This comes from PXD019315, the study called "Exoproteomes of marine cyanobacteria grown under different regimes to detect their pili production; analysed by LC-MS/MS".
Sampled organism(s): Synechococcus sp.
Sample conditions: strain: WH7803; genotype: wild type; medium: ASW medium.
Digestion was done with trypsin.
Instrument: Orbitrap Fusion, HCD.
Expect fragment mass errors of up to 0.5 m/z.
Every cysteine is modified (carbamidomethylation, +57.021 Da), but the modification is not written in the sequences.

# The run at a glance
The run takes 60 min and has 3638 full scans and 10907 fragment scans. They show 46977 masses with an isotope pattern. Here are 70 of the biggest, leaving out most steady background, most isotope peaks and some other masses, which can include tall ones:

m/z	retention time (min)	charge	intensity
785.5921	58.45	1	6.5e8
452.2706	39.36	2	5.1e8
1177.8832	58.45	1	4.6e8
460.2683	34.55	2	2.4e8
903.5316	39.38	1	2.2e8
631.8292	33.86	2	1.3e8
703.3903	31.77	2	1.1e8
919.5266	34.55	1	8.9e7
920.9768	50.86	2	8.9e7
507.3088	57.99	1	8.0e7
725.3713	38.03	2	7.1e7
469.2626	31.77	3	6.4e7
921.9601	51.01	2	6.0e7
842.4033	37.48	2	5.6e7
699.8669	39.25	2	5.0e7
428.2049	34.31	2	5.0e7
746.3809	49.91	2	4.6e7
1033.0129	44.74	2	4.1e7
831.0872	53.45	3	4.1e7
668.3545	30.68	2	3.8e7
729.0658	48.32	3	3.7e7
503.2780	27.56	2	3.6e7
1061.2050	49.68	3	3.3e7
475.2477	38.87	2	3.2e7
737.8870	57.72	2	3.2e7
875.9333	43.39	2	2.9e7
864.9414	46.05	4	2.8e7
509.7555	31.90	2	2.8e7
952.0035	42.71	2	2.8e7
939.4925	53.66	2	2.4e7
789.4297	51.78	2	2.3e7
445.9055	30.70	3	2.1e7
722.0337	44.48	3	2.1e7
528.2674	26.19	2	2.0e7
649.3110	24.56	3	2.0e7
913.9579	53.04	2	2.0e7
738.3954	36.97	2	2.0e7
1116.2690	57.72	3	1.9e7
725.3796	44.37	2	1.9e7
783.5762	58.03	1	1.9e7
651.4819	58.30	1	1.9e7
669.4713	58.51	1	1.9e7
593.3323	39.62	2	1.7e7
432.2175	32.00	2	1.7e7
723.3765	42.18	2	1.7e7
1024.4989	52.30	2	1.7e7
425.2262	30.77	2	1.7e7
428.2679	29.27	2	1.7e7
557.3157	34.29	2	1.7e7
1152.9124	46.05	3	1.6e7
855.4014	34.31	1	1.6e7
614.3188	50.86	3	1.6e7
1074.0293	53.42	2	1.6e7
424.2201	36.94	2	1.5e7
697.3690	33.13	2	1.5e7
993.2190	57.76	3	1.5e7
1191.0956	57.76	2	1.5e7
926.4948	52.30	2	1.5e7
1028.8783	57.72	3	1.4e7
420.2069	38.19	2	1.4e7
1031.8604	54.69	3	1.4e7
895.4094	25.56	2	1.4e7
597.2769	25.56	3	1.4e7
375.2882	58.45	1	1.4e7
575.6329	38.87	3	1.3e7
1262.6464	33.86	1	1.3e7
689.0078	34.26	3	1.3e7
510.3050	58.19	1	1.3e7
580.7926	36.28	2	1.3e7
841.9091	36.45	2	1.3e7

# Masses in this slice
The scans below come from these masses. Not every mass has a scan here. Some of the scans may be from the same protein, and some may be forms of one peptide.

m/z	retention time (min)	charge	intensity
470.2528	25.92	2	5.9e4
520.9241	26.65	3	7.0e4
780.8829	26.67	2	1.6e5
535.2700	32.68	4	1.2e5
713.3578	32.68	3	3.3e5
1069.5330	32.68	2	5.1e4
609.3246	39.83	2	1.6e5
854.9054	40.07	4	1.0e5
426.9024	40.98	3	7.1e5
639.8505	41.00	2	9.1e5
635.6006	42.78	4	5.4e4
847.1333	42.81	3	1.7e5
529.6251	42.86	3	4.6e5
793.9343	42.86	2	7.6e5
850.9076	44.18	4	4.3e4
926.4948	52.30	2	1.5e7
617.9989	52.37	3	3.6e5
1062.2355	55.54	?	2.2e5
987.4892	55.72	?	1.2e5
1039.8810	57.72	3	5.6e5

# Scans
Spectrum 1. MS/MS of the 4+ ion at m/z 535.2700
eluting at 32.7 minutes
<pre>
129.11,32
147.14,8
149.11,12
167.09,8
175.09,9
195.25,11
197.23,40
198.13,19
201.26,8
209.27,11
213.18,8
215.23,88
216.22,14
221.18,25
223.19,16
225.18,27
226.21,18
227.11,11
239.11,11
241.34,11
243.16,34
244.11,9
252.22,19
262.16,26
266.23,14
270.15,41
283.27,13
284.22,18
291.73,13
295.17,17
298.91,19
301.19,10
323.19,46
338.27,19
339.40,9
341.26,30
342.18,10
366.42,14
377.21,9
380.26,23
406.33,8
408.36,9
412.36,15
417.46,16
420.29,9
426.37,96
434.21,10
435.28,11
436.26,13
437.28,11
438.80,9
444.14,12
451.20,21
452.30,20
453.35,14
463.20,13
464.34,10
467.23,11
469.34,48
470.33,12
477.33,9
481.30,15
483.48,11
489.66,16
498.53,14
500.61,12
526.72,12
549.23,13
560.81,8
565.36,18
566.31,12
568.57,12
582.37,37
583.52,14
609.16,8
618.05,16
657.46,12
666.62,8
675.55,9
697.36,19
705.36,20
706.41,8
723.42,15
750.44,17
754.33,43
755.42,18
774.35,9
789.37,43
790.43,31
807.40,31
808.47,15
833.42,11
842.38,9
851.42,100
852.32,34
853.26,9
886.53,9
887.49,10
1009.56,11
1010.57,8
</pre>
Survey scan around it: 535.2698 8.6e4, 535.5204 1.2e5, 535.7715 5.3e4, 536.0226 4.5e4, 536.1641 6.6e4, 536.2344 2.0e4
Hits:
  EILEAHNPPQGTPGDLGAGHK (near certain)
Assigned peaks: 129.11 = y1-18, 147.14 = y1, 215.23 = a2, 225.18 = b2-18, 243.16 = b2, 266.23 = y2-18, 284.22 = y2, 323.19 = y3-18, 338.27 = b3-18, 341.26 = y3, 412.36 = y4 or y13^3, 426.37 = y9^2, 467.23 = b4-18, 469.34 = y5, 470.33 = y5 isotope, 565.36 = b10^2 or y6-17, 582.37 = y6, 583.52 = y6 isotope, 618.05 = y13^2, 666.62 = y14^2, 697.36 = y7, 723.42 = y15^2, 754.33 = y8, 755.42 = y8 isotope, 789.37 = b7-18, 807.40 = b7, 808.47 = b7 isotope, 833.42 = y9-18, 851.42 = y9, 852.32 = y9 isotope, 887.49 = b8-17, 1009.56 = y11, 1010.57 = y11 isotope

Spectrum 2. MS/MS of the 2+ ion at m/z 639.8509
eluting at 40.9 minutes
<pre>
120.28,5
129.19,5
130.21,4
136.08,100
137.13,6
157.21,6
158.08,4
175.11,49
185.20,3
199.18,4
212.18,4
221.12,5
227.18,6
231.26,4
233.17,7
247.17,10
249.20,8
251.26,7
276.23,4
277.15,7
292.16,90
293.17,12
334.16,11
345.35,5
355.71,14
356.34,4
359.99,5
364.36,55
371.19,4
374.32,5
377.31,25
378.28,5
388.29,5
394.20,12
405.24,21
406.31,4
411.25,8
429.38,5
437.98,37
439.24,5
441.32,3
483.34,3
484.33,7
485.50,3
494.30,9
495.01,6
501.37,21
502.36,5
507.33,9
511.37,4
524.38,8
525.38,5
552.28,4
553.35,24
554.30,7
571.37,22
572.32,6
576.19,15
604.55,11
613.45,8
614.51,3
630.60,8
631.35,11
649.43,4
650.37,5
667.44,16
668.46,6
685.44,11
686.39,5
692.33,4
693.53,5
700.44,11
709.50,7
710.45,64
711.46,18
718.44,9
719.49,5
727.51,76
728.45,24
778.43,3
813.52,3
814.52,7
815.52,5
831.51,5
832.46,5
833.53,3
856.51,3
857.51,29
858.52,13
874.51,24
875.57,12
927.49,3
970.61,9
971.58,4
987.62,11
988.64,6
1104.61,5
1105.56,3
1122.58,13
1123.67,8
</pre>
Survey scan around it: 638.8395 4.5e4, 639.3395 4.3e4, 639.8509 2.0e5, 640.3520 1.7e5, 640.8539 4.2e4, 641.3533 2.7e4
Hits:
  AGYLFPEIGRR (near certain)
Assigned peaks: 129.19 = b2, 136.08 = imm(Y), 175.11 = y1, 292.16 = b3, 364.36 = y6^2, 371.19 = y3-17, 377.31 = a4, 388.29 = y3, 405.24 = b4, 406.31 = b4 isotope, 437.98 = y7^2, 483.34 = y4-18, 484.33 = y4-17, 494.30 = y8^2, 501.37 = y4, 502.36 = y4 isotope, 552.28 = b5, 604.55 = y10^2, 613.45 = y5-17, 614.51 = y5-17 isotope, 649.43 = b6, 709.50 = y6-18, 710.45 = y6-17, 711.46 = y6-17 isotope, 727.51 = y6, 728.45 = y6 isotope, 778.43 = b7, 856.51 = y7-18, 857.51 = y7-17, 858.52 = y7-17 isotope, 874.51 = y7, 875.57 = y7 isotope, 970.61 = y8-17, 971.58 = y8-17 isotope, 987.62 = y8, 988.64 = y8 isotope, 1104.61 = b10, 1105.56 = b10 isotope

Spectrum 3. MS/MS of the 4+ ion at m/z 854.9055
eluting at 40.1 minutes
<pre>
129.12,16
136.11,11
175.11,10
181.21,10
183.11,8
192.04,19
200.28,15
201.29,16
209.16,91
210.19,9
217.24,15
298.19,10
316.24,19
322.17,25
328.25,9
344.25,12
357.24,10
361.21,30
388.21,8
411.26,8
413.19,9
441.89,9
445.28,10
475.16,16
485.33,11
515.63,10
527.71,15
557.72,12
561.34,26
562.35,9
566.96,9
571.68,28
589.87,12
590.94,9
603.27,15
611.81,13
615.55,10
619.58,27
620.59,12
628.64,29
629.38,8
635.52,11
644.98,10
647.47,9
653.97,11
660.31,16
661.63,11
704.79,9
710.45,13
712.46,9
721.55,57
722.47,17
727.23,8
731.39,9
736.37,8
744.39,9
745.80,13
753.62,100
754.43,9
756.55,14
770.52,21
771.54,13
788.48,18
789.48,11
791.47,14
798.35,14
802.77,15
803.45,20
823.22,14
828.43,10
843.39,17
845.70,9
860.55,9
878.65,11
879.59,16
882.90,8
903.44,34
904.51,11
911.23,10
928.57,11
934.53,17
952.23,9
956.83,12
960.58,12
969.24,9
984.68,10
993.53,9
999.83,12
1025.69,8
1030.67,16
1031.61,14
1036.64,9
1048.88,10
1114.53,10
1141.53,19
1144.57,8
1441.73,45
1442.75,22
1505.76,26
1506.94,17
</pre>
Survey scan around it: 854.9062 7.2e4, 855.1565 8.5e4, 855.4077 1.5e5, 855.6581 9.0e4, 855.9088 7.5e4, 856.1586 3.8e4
Hits:
  AHIYKDDLGQNIEVTDVPDDM(ox)KDQVAEWR (near certain)
Assigned peaks: 136.11 = imm(Y), 175.11 = y1, 181.21 = a2 or y2^2, 209.16 = b2, 322.17 = b3, 361.21 = y2, 485.33 = b4, 561.34 = y4, 562.35 = y4 isotope, 589.87 = y9^2, 647.47 = y10^2, 660.31 = y5, 704.79 = y11^2, 721.55 = y18^3, 753.62 = y12^2 or y19-18^3, 788.48 = y6, 789.48 = y6 isotope, 843.39 = b7, 860.55 = y14^2, 903.44 = y7, 904.51 = y7 isotope, 911.23 = y15^2, 960.58 = y16^2, 1141.53 = b10, 1505.76 = y12, 1506.94 = y12 isotope

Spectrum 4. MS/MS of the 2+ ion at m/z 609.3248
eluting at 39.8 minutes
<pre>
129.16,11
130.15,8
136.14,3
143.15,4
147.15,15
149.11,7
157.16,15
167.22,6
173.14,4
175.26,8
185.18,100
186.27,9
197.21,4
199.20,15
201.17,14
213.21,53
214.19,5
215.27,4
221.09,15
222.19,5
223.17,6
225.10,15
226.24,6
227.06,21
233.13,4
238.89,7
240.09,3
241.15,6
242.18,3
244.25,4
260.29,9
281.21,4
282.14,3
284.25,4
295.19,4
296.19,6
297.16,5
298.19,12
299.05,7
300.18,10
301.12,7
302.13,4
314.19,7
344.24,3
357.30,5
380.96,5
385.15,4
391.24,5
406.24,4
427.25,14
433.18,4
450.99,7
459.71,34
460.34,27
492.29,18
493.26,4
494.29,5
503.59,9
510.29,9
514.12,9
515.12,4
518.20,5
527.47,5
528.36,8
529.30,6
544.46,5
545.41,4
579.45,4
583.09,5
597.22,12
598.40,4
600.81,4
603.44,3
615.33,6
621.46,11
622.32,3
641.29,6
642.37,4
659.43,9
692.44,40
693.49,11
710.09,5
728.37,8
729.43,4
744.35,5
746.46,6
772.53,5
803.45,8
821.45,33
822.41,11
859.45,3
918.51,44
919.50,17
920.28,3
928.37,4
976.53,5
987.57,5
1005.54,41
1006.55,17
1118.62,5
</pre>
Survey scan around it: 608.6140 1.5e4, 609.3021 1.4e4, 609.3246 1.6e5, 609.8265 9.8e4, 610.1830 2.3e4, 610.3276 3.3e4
Hits:
  VLSPEAETMLK (near certain)
Assigned peaks: 129.16 = y1-18, 147.15 = y1, 185.18 = a2, 213.21 = b2, 260.29 = y2, 300.18 = b3, 391.24 = y3, 459.71 = y8^2, 492.29 = y4, 493.26 = y4 isotope, 503.59 = y9^2, 579.45 = b6-18, 603.44 = y5-18, 621.46 = y5, 622.32 = y5 isotope, 692.44 = y6, 693.49 = y6 isotope, 803.45 = y7-18, 821.45 = y7, 822.41 = y7 isotope, 918.51 = y8, 919.50 = y8 isotope, 987.57 = y9-18, 1005.54 = y9, 1006.55 = y9 isotope, 1118.62 = y10

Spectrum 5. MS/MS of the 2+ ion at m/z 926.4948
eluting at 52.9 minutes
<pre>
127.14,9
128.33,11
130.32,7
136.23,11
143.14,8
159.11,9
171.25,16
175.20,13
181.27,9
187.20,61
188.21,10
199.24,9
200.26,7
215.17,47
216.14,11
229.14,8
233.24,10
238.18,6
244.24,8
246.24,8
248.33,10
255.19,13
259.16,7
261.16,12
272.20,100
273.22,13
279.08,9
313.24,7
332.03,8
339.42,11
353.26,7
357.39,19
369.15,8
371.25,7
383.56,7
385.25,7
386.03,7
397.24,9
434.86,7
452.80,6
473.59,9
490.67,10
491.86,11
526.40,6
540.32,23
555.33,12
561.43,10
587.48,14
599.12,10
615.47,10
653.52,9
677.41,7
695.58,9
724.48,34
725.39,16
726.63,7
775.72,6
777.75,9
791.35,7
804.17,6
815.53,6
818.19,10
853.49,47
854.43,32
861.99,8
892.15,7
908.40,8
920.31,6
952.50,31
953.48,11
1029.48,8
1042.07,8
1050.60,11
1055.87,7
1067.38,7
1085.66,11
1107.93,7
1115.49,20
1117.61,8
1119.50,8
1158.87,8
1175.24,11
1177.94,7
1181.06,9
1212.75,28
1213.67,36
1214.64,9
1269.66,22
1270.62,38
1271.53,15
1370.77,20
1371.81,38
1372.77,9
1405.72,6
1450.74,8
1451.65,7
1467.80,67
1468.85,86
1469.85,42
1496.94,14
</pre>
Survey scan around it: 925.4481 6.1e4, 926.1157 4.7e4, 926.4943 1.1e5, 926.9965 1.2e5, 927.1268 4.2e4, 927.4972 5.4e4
Hits:
  TLGLPTGPYVEALTYTR (near certain)
Assigned peaks: 136.23 = imm(Y), 175.20 = y1, 187.20 = a2, 215.17 = b2, 244.24 = a3, 255.19 = b3-17, 259.16 = y2-17, 272.20 = b3, 385.25 = b4, 540.32 = y4, 555.33 = a6, 653.52 = y5, 724.48 = y6, 725.39 = y6 isotope, 853.49 = y7, 854.43 = y7 isotope, 952.50 = y8, 953.48 = y8 isotope, 1115.49 = y9, 1212.75 = y10, 1269.66 = y11, 1370.77 = y12, 1450.74 = y13-17, 1451.65 = y13-17 isotope, 1467.80 = y13

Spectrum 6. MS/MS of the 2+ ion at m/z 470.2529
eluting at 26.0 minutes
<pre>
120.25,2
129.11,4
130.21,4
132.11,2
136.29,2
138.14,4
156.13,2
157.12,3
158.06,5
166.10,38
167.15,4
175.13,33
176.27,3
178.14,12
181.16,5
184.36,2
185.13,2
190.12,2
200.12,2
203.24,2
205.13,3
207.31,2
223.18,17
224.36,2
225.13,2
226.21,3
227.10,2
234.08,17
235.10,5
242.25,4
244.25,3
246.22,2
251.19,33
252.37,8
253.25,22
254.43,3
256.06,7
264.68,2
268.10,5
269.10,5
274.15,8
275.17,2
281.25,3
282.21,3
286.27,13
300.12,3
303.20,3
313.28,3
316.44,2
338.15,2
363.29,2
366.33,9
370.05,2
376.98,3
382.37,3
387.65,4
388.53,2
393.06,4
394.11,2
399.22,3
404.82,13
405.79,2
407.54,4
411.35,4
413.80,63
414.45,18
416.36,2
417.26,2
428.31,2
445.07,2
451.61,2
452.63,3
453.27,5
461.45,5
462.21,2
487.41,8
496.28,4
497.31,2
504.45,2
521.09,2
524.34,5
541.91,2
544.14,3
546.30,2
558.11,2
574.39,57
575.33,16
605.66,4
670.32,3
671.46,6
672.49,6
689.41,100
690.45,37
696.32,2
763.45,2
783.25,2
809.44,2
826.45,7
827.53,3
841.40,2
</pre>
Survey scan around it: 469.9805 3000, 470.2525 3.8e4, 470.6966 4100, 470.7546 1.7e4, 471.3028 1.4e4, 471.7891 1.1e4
Hits:
  IHDSALQR (near certain)
Assigned peaks: 157.12 = y1-18, 175.13 = y1, 223.18 = a2, 251.19 = b2, 286.27 = y2-17, 303.20 = y2, 366.33 = b3, 404.82 = y7-18^2, 413.80 = y7^2, 416.36 = y3, 453.27 = b4, 487.41 = y4, 524.34 = b5, 574.39 = y5, 575.33 = y5 isotope, 689.41 = y6, 690.45 = y6 isotope, 809.44 = y7-17, 826.45 = y7, 827.53 = y7 isotope

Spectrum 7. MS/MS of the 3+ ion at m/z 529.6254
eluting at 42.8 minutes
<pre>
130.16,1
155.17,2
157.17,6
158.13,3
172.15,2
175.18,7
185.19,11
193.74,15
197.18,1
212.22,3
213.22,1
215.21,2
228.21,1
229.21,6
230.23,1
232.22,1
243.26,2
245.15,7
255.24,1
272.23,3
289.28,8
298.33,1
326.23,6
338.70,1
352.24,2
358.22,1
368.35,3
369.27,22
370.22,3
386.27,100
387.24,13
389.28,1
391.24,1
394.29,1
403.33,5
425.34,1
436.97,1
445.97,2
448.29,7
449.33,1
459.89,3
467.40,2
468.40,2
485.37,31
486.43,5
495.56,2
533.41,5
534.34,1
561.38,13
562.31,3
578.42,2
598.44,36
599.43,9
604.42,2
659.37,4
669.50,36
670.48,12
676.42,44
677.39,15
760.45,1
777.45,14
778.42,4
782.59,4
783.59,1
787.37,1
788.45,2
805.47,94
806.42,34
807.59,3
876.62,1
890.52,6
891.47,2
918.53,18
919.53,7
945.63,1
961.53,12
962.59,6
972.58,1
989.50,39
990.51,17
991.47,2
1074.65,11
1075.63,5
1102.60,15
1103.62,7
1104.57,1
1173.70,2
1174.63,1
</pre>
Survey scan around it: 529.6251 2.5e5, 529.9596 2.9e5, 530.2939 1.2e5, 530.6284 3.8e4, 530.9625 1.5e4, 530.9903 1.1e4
Hits:
  RAYGIDEIALVPGGR (near certain)
Assigned peaks: 157.17 = y1-18, 175.18 = y1, 193.74 = y4^2, 215.21 = y2-17, 272.23 = y3-17, 289.28 = y3, 368.35 = y4-18, 369.27 = y4-17, 370.22 = y4-17 isotope, 386.27 = y4, 387.24 = y4 isotope, 403.33 = b7^2, 448.29 = b4, 449.33 = b4 isotope, 459.89 = b8^2, 468.40 = y5-17, 485.37 = y5, 533.41 = a5, 561.38 = b5, 562.31 = b5 isotope, 598.44 = y6, 599.43 = y6 isotope, 659.37 = b6-17, 669.50 = y7, 670.48 = y7 isotope, 676.42 = b6, 677.39 = b6 isotope, 777.45 = a7, 782.59 = y8, 783.59 = y8 isotope, 805.47 = b7, 806.42 = b7 isotope, 918.53 = b8, 919.53 = b8 isotope, 961.53 = a9, 989.50 = b9, 990.51 = b9 isotope, 1074.65 = a10, 1102.60 = b10, 1103.62 = b10 isotope

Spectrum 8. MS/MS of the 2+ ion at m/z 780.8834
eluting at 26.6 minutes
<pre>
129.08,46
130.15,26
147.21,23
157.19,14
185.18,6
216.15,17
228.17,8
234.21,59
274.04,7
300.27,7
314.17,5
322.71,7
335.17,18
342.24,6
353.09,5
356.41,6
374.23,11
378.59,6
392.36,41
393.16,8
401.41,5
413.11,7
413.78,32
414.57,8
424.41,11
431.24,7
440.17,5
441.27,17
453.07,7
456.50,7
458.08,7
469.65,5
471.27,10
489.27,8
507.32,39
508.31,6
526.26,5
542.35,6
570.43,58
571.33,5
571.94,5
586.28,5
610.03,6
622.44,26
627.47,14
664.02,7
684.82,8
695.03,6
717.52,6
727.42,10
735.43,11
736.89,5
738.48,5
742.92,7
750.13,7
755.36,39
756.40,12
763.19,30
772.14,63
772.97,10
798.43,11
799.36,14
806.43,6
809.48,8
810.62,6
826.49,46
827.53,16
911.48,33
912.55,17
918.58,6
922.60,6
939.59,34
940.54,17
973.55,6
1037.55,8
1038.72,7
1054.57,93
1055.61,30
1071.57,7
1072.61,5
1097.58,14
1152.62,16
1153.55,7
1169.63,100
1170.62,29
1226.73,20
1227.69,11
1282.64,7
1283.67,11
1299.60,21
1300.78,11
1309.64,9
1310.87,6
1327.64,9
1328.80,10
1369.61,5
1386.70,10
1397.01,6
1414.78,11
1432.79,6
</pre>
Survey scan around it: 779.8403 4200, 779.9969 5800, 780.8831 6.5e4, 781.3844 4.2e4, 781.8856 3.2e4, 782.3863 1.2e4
Hits:
  RGQVEGQAIDDGTSK (near certain)
Assigned peaks: 129.08 = a1 or y1-18, 147.21 = y1, 216.15 = y2-18, 234.21 = y2, 314.17 = a3, 335.17 = y3, 342.24 = b3, 374.23 = y4-18, 392.36 = y4, 413.78 = b8^2, 424.41 = b4-17, 441.27 = b4, 489.27 = y5-18, 507.32 = y5, 508.31 = y5 isotope, 542.35 = a5, 570.43 = b5, 571.33 = b5 isotope, 622.44 = y6, 627.47 = b6, 717.52 = y7-18, 727.42 = a7, 735.43 = y7, 738.48 = b7-17, 755.36 = b7, 756.40 = b7 isotope, 772.14 = p-18^2, 806.43 = y8, 809.48 = b8-17, 826.49 = b8, 827.53 = b8 isotope, 922.60 = b9-17, 939.59 = b9, 940.54 = b9 isotope, 973.55 = y10-18, 1037.55 = b10-17, 1038.72 = b10-17 isotope, 1054.57 = b10, 1055.61 = b10 isotope, 1152.62 = b11-17, 1153.55 = b11-17 isotope, 1169.63 = b11, 1170.62 = b11 isotope, 1226.73 = b12, 1227.69 = b12 isotope, 1309.64 = b13-18, 1327.64 = b13, 1328.80 = b13 isotope, 1386.70 = y14-18 or a14, 1414.78 = b14

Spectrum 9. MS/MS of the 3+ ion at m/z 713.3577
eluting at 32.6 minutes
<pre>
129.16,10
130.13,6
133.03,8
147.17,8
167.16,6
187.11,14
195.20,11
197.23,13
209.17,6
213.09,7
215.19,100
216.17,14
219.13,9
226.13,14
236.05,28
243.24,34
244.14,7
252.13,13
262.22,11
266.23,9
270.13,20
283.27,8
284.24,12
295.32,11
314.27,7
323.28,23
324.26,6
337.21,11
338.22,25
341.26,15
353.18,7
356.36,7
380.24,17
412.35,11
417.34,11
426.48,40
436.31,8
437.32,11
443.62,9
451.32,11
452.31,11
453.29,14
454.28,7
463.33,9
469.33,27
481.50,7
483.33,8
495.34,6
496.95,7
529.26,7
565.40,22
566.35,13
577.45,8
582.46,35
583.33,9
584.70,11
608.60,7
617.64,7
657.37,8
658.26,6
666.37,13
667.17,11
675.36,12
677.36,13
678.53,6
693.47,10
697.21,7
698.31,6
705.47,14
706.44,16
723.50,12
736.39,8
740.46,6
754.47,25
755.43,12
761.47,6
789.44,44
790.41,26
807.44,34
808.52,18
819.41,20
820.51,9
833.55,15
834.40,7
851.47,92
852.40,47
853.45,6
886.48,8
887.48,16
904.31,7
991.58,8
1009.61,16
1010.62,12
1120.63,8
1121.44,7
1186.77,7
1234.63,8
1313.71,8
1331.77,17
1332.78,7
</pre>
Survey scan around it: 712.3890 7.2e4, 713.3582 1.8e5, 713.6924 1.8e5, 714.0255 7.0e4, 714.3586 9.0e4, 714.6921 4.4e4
The same neutral mass as scan 1, in a different charge state and at about the same time. Shared peaks include scan 1's y5, y6, y8, y9, y9^2, y11, y14^2 and y15^2.
Hits:
  EILEAHNPPQGTPGDLGAGHK (near certain)
Assigned peaks: 129.16 = y1-18, 147.17 = y1, 215.19 = a2, 243.24 = b2, 266.23 = y2-18, 284.24 = y2, 323.28 = y3-18, 338.22 = b3-18 or b6-18^2, 341.26 = y3, 356.36 = b3, 380.24 = y12^3, 412.35 = y4, 426.48 = y9^2, 451.32 = y5-18, 469.33 = y5, 565.40 = b10^2 or y6-17, 582.46 = y6, 583.33 = y6 isotope, 657.37 = y14-18^2, 666.37 = y14^2, 675.36 = b6-18, 693.47 = b6, 723.50 = y15^2, 736.39 = y8-18, 754.47 = y8, 755.43 = y8 isotope, 789.44 = b7-18, 807.44 = b7, 808.52 = b7 isotope, 833.55 = y9-18, 834.40 = y9-18 isotope, 851.47 = y9, 852.40 = y9 isotope, 886.48 = b8-18, 887.48 = b8-17, 991.58 = y11-18, 1009.61 = y11, 1010.62 = y11 isotope, 1120.63 = y12-17, 1121.44 = y12-17 isotope, 1186.77 = b11, 1234.63 = y13, 1313.71 = y14-18, 1331.77 = y14, 1332.78 = y14 isotope

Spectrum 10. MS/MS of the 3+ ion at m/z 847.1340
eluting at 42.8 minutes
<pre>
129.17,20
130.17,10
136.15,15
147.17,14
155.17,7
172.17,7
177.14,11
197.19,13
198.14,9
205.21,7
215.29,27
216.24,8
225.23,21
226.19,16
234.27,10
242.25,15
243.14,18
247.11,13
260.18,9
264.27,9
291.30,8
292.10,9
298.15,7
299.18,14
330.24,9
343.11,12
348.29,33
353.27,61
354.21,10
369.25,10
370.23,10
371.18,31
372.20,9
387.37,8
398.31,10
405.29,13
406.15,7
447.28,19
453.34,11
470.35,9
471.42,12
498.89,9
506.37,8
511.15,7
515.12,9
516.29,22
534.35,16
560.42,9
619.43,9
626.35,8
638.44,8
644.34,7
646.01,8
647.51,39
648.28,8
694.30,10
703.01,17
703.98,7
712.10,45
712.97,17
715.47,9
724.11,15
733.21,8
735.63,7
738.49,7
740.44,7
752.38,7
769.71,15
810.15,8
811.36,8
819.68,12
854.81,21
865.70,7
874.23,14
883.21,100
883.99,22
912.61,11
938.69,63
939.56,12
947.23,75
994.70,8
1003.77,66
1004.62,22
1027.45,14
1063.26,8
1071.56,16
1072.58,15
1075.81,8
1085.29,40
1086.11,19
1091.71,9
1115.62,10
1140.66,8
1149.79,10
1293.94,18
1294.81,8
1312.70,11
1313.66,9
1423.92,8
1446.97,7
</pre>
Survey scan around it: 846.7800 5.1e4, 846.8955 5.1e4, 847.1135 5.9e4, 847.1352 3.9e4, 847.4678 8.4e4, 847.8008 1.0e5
Hits:
  ELQYLQGAVDEPKRPLAAIVGGSK (near certain)
Assigned peaks: 129.17 = y1-18, 136.15 = imm(Y), 147.17 = y1, 215.29 = a2, 225.23 = b2-18, 234.27 = y2, 243.14 = b2, 291.30 = y3, 330.24 = y4-18, 348.29 = y4, 353.27 = b3-18, 354.21 = b3-18 isotope, 371.18 = b3, 372.20 = b3 isotope, 447.28 = y5, 506.37 = a4, 516.29 = b4-18, 534.35 = b4, 560.42 = y6, 619.43 = a5, 647.51 = b5 or y13^2, 712.10 = y14^2, 724.11 = y21^3, 769.71 = y15^2 or b22^3, 810.15 = y16-18^2, 854.81 = y17^2, 883.21 = y18^2, 912.61 = y10, 947.23 = y19^2, 994.70 = y20-18^2, 1003.77 = y20^2, 1085.29 = y21^2, 1293.94 = y13, 1294.81 = y13 isotope

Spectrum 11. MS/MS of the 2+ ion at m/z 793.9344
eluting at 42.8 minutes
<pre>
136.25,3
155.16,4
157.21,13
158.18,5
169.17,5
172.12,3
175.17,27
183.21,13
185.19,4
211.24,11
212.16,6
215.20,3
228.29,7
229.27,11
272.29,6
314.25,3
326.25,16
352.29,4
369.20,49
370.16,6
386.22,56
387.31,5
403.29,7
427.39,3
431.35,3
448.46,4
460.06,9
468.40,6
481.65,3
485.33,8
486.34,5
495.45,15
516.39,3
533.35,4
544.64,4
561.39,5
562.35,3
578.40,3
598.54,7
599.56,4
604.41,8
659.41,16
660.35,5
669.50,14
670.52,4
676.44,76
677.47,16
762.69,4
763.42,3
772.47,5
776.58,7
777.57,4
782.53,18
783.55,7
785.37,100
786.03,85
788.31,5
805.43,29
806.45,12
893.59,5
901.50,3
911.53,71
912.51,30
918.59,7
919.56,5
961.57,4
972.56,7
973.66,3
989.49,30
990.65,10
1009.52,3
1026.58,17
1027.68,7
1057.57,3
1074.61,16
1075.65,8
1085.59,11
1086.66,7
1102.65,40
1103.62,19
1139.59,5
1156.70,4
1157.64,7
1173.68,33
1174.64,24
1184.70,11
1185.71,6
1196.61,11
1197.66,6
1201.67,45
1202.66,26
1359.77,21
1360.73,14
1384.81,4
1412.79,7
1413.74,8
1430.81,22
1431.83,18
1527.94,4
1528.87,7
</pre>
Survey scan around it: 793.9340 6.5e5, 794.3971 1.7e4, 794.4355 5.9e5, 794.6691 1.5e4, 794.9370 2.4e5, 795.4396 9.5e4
The same neutral mass as scan 7, in a different charge state and at about the same time. Shared peaks include scan 7's b9, b10, y1, y4, y5, y6, y7 and y8.
Hits:
  RAYGIDEIALVPGGR (near certain)
Assigned peaks: 136.25 = imm(Y), 157.21 = y1-18, 175.17 = y1, 211.24 = b2-17, 215.20 = y2-17, 228.29 = b2, 369.20 = y4-17, 370.16 = y4-17 isotope, 386.22 = y4, 387.31 = y4 isotope, 431.35 = b4-17, 460.06 = b8^2, 485.33 = y5, 495.45 = b9^2, 533.35 = a5, 561.39 = b5, 598.54 = y6, 659.41 = b6-17, 660.35 = b6-17 isotope, 669.50 = y7, 670.52 = y7 isotope, 676.44 = b6, 677.47 = b6 isotope, 782.53 = y8, 783.55 = y8 isotope, 785.37 = p-18^2, 788.31 = b7-17, 805.43 = b7, 806.45 = b7 isotope, 893.59 = y9-18, 901.50 = b8-17, 911.53 = y9, 912.51 = y9 isotope, 918.59 = b8, 919.56 = b8 isotope, 961.57 = a9, 972.56 = b9-17, 973.66 = b9-17 isotope, 989.49 = b9, 990.65 = b9 isotope, 1009.52 = y10-17, 1026.58 = y10, 1027.68 = y10 isotope, 1074.61 = a10, 1085.59 = b10-17, 1086.66 = b10-17 isotope, 1102.65 = b10, 1103.62 = b10 isotope, 1139.59 = y11, 1173.68 = a11, 1184.70 = b11-17, 1185.71 = b11-17 isotope, 1196.61 = y12, 1197.66 = y12 isotope, 1201.67 = b11, 1202.66 = b11 isotope, 1359.77 = y13, 1360.73 = y13 isotope, 1384.81 = a14, 1413.74 = y14-17, 1430.81 = y14, 1431.83 = y14 isotope

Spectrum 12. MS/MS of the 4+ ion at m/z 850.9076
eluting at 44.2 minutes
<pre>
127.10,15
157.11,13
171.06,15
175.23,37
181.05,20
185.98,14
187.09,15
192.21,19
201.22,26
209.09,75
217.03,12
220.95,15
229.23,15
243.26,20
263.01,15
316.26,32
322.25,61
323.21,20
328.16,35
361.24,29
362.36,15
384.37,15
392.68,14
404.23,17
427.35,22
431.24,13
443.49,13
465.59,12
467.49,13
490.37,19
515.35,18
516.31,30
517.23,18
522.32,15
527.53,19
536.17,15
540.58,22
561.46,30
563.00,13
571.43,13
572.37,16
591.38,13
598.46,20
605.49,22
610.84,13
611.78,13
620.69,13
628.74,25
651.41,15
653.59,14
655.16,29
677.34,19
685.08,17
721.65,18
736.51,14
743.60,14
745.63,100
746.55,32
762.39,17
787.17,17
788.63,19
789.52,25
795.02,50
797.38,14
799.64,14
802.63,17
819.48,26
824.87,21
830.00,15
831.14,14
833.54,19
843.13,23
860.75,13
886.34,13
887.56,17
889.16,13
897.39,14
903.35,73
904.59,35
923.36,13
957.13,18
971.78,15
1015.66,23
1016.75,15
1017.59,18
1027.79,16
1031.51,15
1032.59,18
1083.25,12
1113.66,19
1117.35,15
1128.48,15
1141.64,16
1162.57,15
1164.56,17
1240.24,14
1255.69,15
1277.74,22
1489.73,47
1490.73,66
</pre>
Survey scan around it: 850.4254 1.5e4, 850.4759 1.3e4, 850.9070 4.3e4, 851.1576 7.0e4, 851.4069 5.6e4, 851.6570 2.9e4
Relative to scan 3, the neutral mass is about 15.99 Da lighter. The peaks in common include that scan's b2, b3, b10, y1, y2, y4 and y6. Moved by the same mass: that scan's y12 to 1489.73.
Hits:
  AHIYKDDLGQNIEVTDVPDDMKDQVAEWR (near certain)
Assigned peaks: 157.11 = y1-18, 175.23 = y1, 209.09 = b2, 243.26 = b4^2, 322.25 = b3, 361.24 = y2, 490.37 = y3, 561.46 = y4, 571.43 = b10^2, 685.08 = b12^2, 745.63 = y12^2, 788.63 = y6, 795.02 = y13^2, 903.35 = y7 or y15^2, 1031.51 = y8, 1141.64 = b10, 1162.57 = y9, 1255.69 = b11, 1277.74 = y10, 1489.73 = y12

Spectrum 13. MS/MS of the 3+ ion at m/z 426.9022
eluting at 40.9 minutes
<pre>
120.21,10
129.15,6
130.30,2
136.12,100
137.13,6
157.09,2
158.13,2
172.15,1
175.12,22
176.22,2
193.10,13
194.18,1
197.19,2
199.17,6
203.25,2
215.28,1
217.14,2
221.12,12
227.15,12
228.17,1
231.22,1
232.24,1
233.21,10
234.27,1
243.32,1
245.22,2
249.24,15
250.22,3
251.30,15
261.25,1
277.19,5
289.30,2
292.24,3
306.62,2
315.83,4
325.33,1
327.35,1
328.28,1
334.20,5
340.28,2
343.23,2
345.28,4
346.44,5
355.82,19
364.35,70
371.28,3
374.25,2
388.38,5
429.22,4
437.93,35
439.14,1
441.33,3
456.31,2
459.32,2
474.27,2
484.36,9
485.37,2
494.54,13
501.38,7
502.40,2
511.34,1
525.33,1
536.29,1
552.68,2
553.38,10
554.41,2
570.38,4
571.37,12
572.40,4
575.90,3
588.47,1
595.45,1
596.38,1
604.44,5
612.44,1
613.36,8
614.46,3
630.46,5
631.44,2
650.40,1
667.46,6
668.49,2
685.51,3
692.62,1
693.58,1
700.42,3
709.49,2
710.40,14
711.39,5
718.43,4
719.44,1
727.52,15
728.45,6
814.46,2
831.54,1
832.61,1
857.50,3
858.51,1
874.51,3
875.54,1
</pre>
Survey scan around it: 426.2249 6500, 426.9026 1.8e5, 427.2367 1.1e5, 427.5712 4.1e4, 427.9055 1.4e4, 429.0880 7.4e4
Same neutral mass as scan 2, at another charge and at about the same time. The peaks in common include that scan's y3, y4, y6, y6^2, y7, y7^2, y8^2 and y10^2.
Hits:
  AGYLFPEIGRR (near certain)
Assigned peaks: 120.21 = imm(F), 129.15 = b2, 136.12 = imm(Y), 175.12 = y1, 251.30 = y4^2, 292.24 = b3, 315.83 = y5^2, 364.35 = y6^2, 371.28 = y3-17, 388.38 = y3, 437.93 = y7^2, 484.36 = y4-17, 485.37 = y4-17 isotope, 494.54 = y8^2, 501.38 = y4, 502.40 = y4 isotope, 575.90 = y9^2, 604.44 = y10^2, 630.46 = y5, 631.44 = y5 isotope, 710.40 = y6-17, 711.39 = y6-17 isotope, 727.52 = y6, 728.45 = y6 isotope, 874.51 = y7, 875.54 = y7 isotope

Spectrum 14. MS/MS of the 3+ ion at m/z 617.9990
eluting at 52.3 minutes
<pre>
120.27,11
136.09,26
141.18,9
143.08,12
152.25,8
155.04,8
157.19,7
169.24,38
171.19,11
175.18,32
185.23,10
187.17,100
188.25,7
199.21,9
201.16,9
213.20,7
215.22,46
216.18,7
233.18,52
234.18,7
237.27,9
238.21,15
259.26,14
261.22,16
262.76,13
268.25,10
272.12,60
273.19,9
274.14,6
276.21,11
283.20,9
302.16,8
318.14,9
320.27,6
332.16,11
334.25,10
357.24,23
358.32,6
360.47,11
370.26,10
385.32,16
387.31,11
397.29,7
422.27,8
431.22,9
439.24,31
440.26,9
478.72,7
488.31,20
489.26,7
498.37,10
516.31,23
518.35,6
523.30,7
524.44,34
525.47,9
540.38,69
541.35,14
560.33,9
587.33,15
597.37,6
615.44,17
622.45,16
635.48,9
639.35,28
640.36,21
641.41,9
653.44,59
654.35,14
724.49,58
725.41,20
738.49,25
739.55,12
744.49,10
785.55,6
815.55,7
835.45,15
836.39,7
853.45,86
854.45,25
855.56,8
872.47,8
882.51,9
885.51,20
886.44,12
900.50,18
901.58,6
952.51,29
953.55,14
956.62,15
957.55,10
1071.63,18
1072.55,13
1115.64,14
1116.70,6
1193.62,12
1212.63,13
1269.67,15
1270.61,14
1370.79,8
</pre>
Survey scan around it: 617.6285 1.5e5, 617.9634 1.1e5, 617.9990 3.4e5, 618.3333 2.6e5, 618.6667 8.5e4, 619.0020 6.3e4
Same neutral mass as scan 5, at another charge. Recurring here: that scan's y5, y6, y7, y8, y9, y10, y11 and y12.
Hits:
  TLGLPTGPYVEALTYTR (near certain)
Assigned peaks: 136.09 = imm(Y), 157.19 = y1-18, 175.18 = y1, 187.17 = a2, 215.22 = b2, 272.12 = b3, 276.21 = y2, 357.24 = a4, 360.47 = b8-18^2, 385.32 = b4, 422.27 = y3-17, 439.24 = y3, 440.26 = y3 isotope, 523.30 = y4-17, 540.38 = y4, 541.35 = y4 isotope, 622.45 = b7-18, 635.48 = y11^2, 653.44 = y5, 654.35 = y5 isotope, 724.49 = y6, 725.41 = y6 isotope, 835.45 = y7-18, 853.45 = y7, 854.45 = y7 isotope, 882.51 = b9-18, 900.50 = b9, 901.58 = b9 isotope, 952.51 = y8, 953.55 = y8 isotope, 1115.64 = y9, 1116.70 = y9 isotope, 1212.63 = y10, 1269.67 = y11, 1270.61 = y11 isotope, 1370.79 = y12

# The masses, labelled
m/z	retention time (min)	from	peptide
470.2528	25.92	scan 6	IHDSALQR
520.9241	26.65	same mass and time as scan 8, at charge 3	RGQVEGQAIDDGTSK
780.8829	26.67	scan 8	RGQVEGQAIDDGTSK
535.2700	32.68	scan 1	EILEAHNPPQGTPGDLGAGHK
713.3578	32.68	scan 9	EILEAHNPPQGTPGDLGAGHK
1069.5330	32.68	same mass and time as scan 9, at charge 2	EILEAHNPPQGTPGDLGAGHK
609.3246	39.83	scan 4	VLSPEAETMLK
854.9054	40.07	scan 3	AHIYKDDLGQNIEVTDVPDDM(ox)KDQVAEWR
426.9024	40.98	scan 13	AGYLFPEIGRR
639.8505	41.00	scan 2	AGYLFPEIGRR
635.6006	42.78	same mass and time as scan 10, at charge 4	ELQYLQGAVDEPKRPLAAIVGGSK
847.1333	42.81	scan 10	ELQYLQGAVDEPKRPLAAIVGGSK
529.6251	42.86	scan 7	RAYGIDEIALVPGGR
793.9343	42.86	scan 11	RAYGIDEIALVPGGR
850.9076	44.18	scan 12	AHIYKDDLGQNIEVTDVPDDMKDQVAEWR
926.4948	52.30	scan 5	TLGLPTGPYVEALTYTR
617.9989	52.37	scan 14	TLGLPTGPYVEALTYTR
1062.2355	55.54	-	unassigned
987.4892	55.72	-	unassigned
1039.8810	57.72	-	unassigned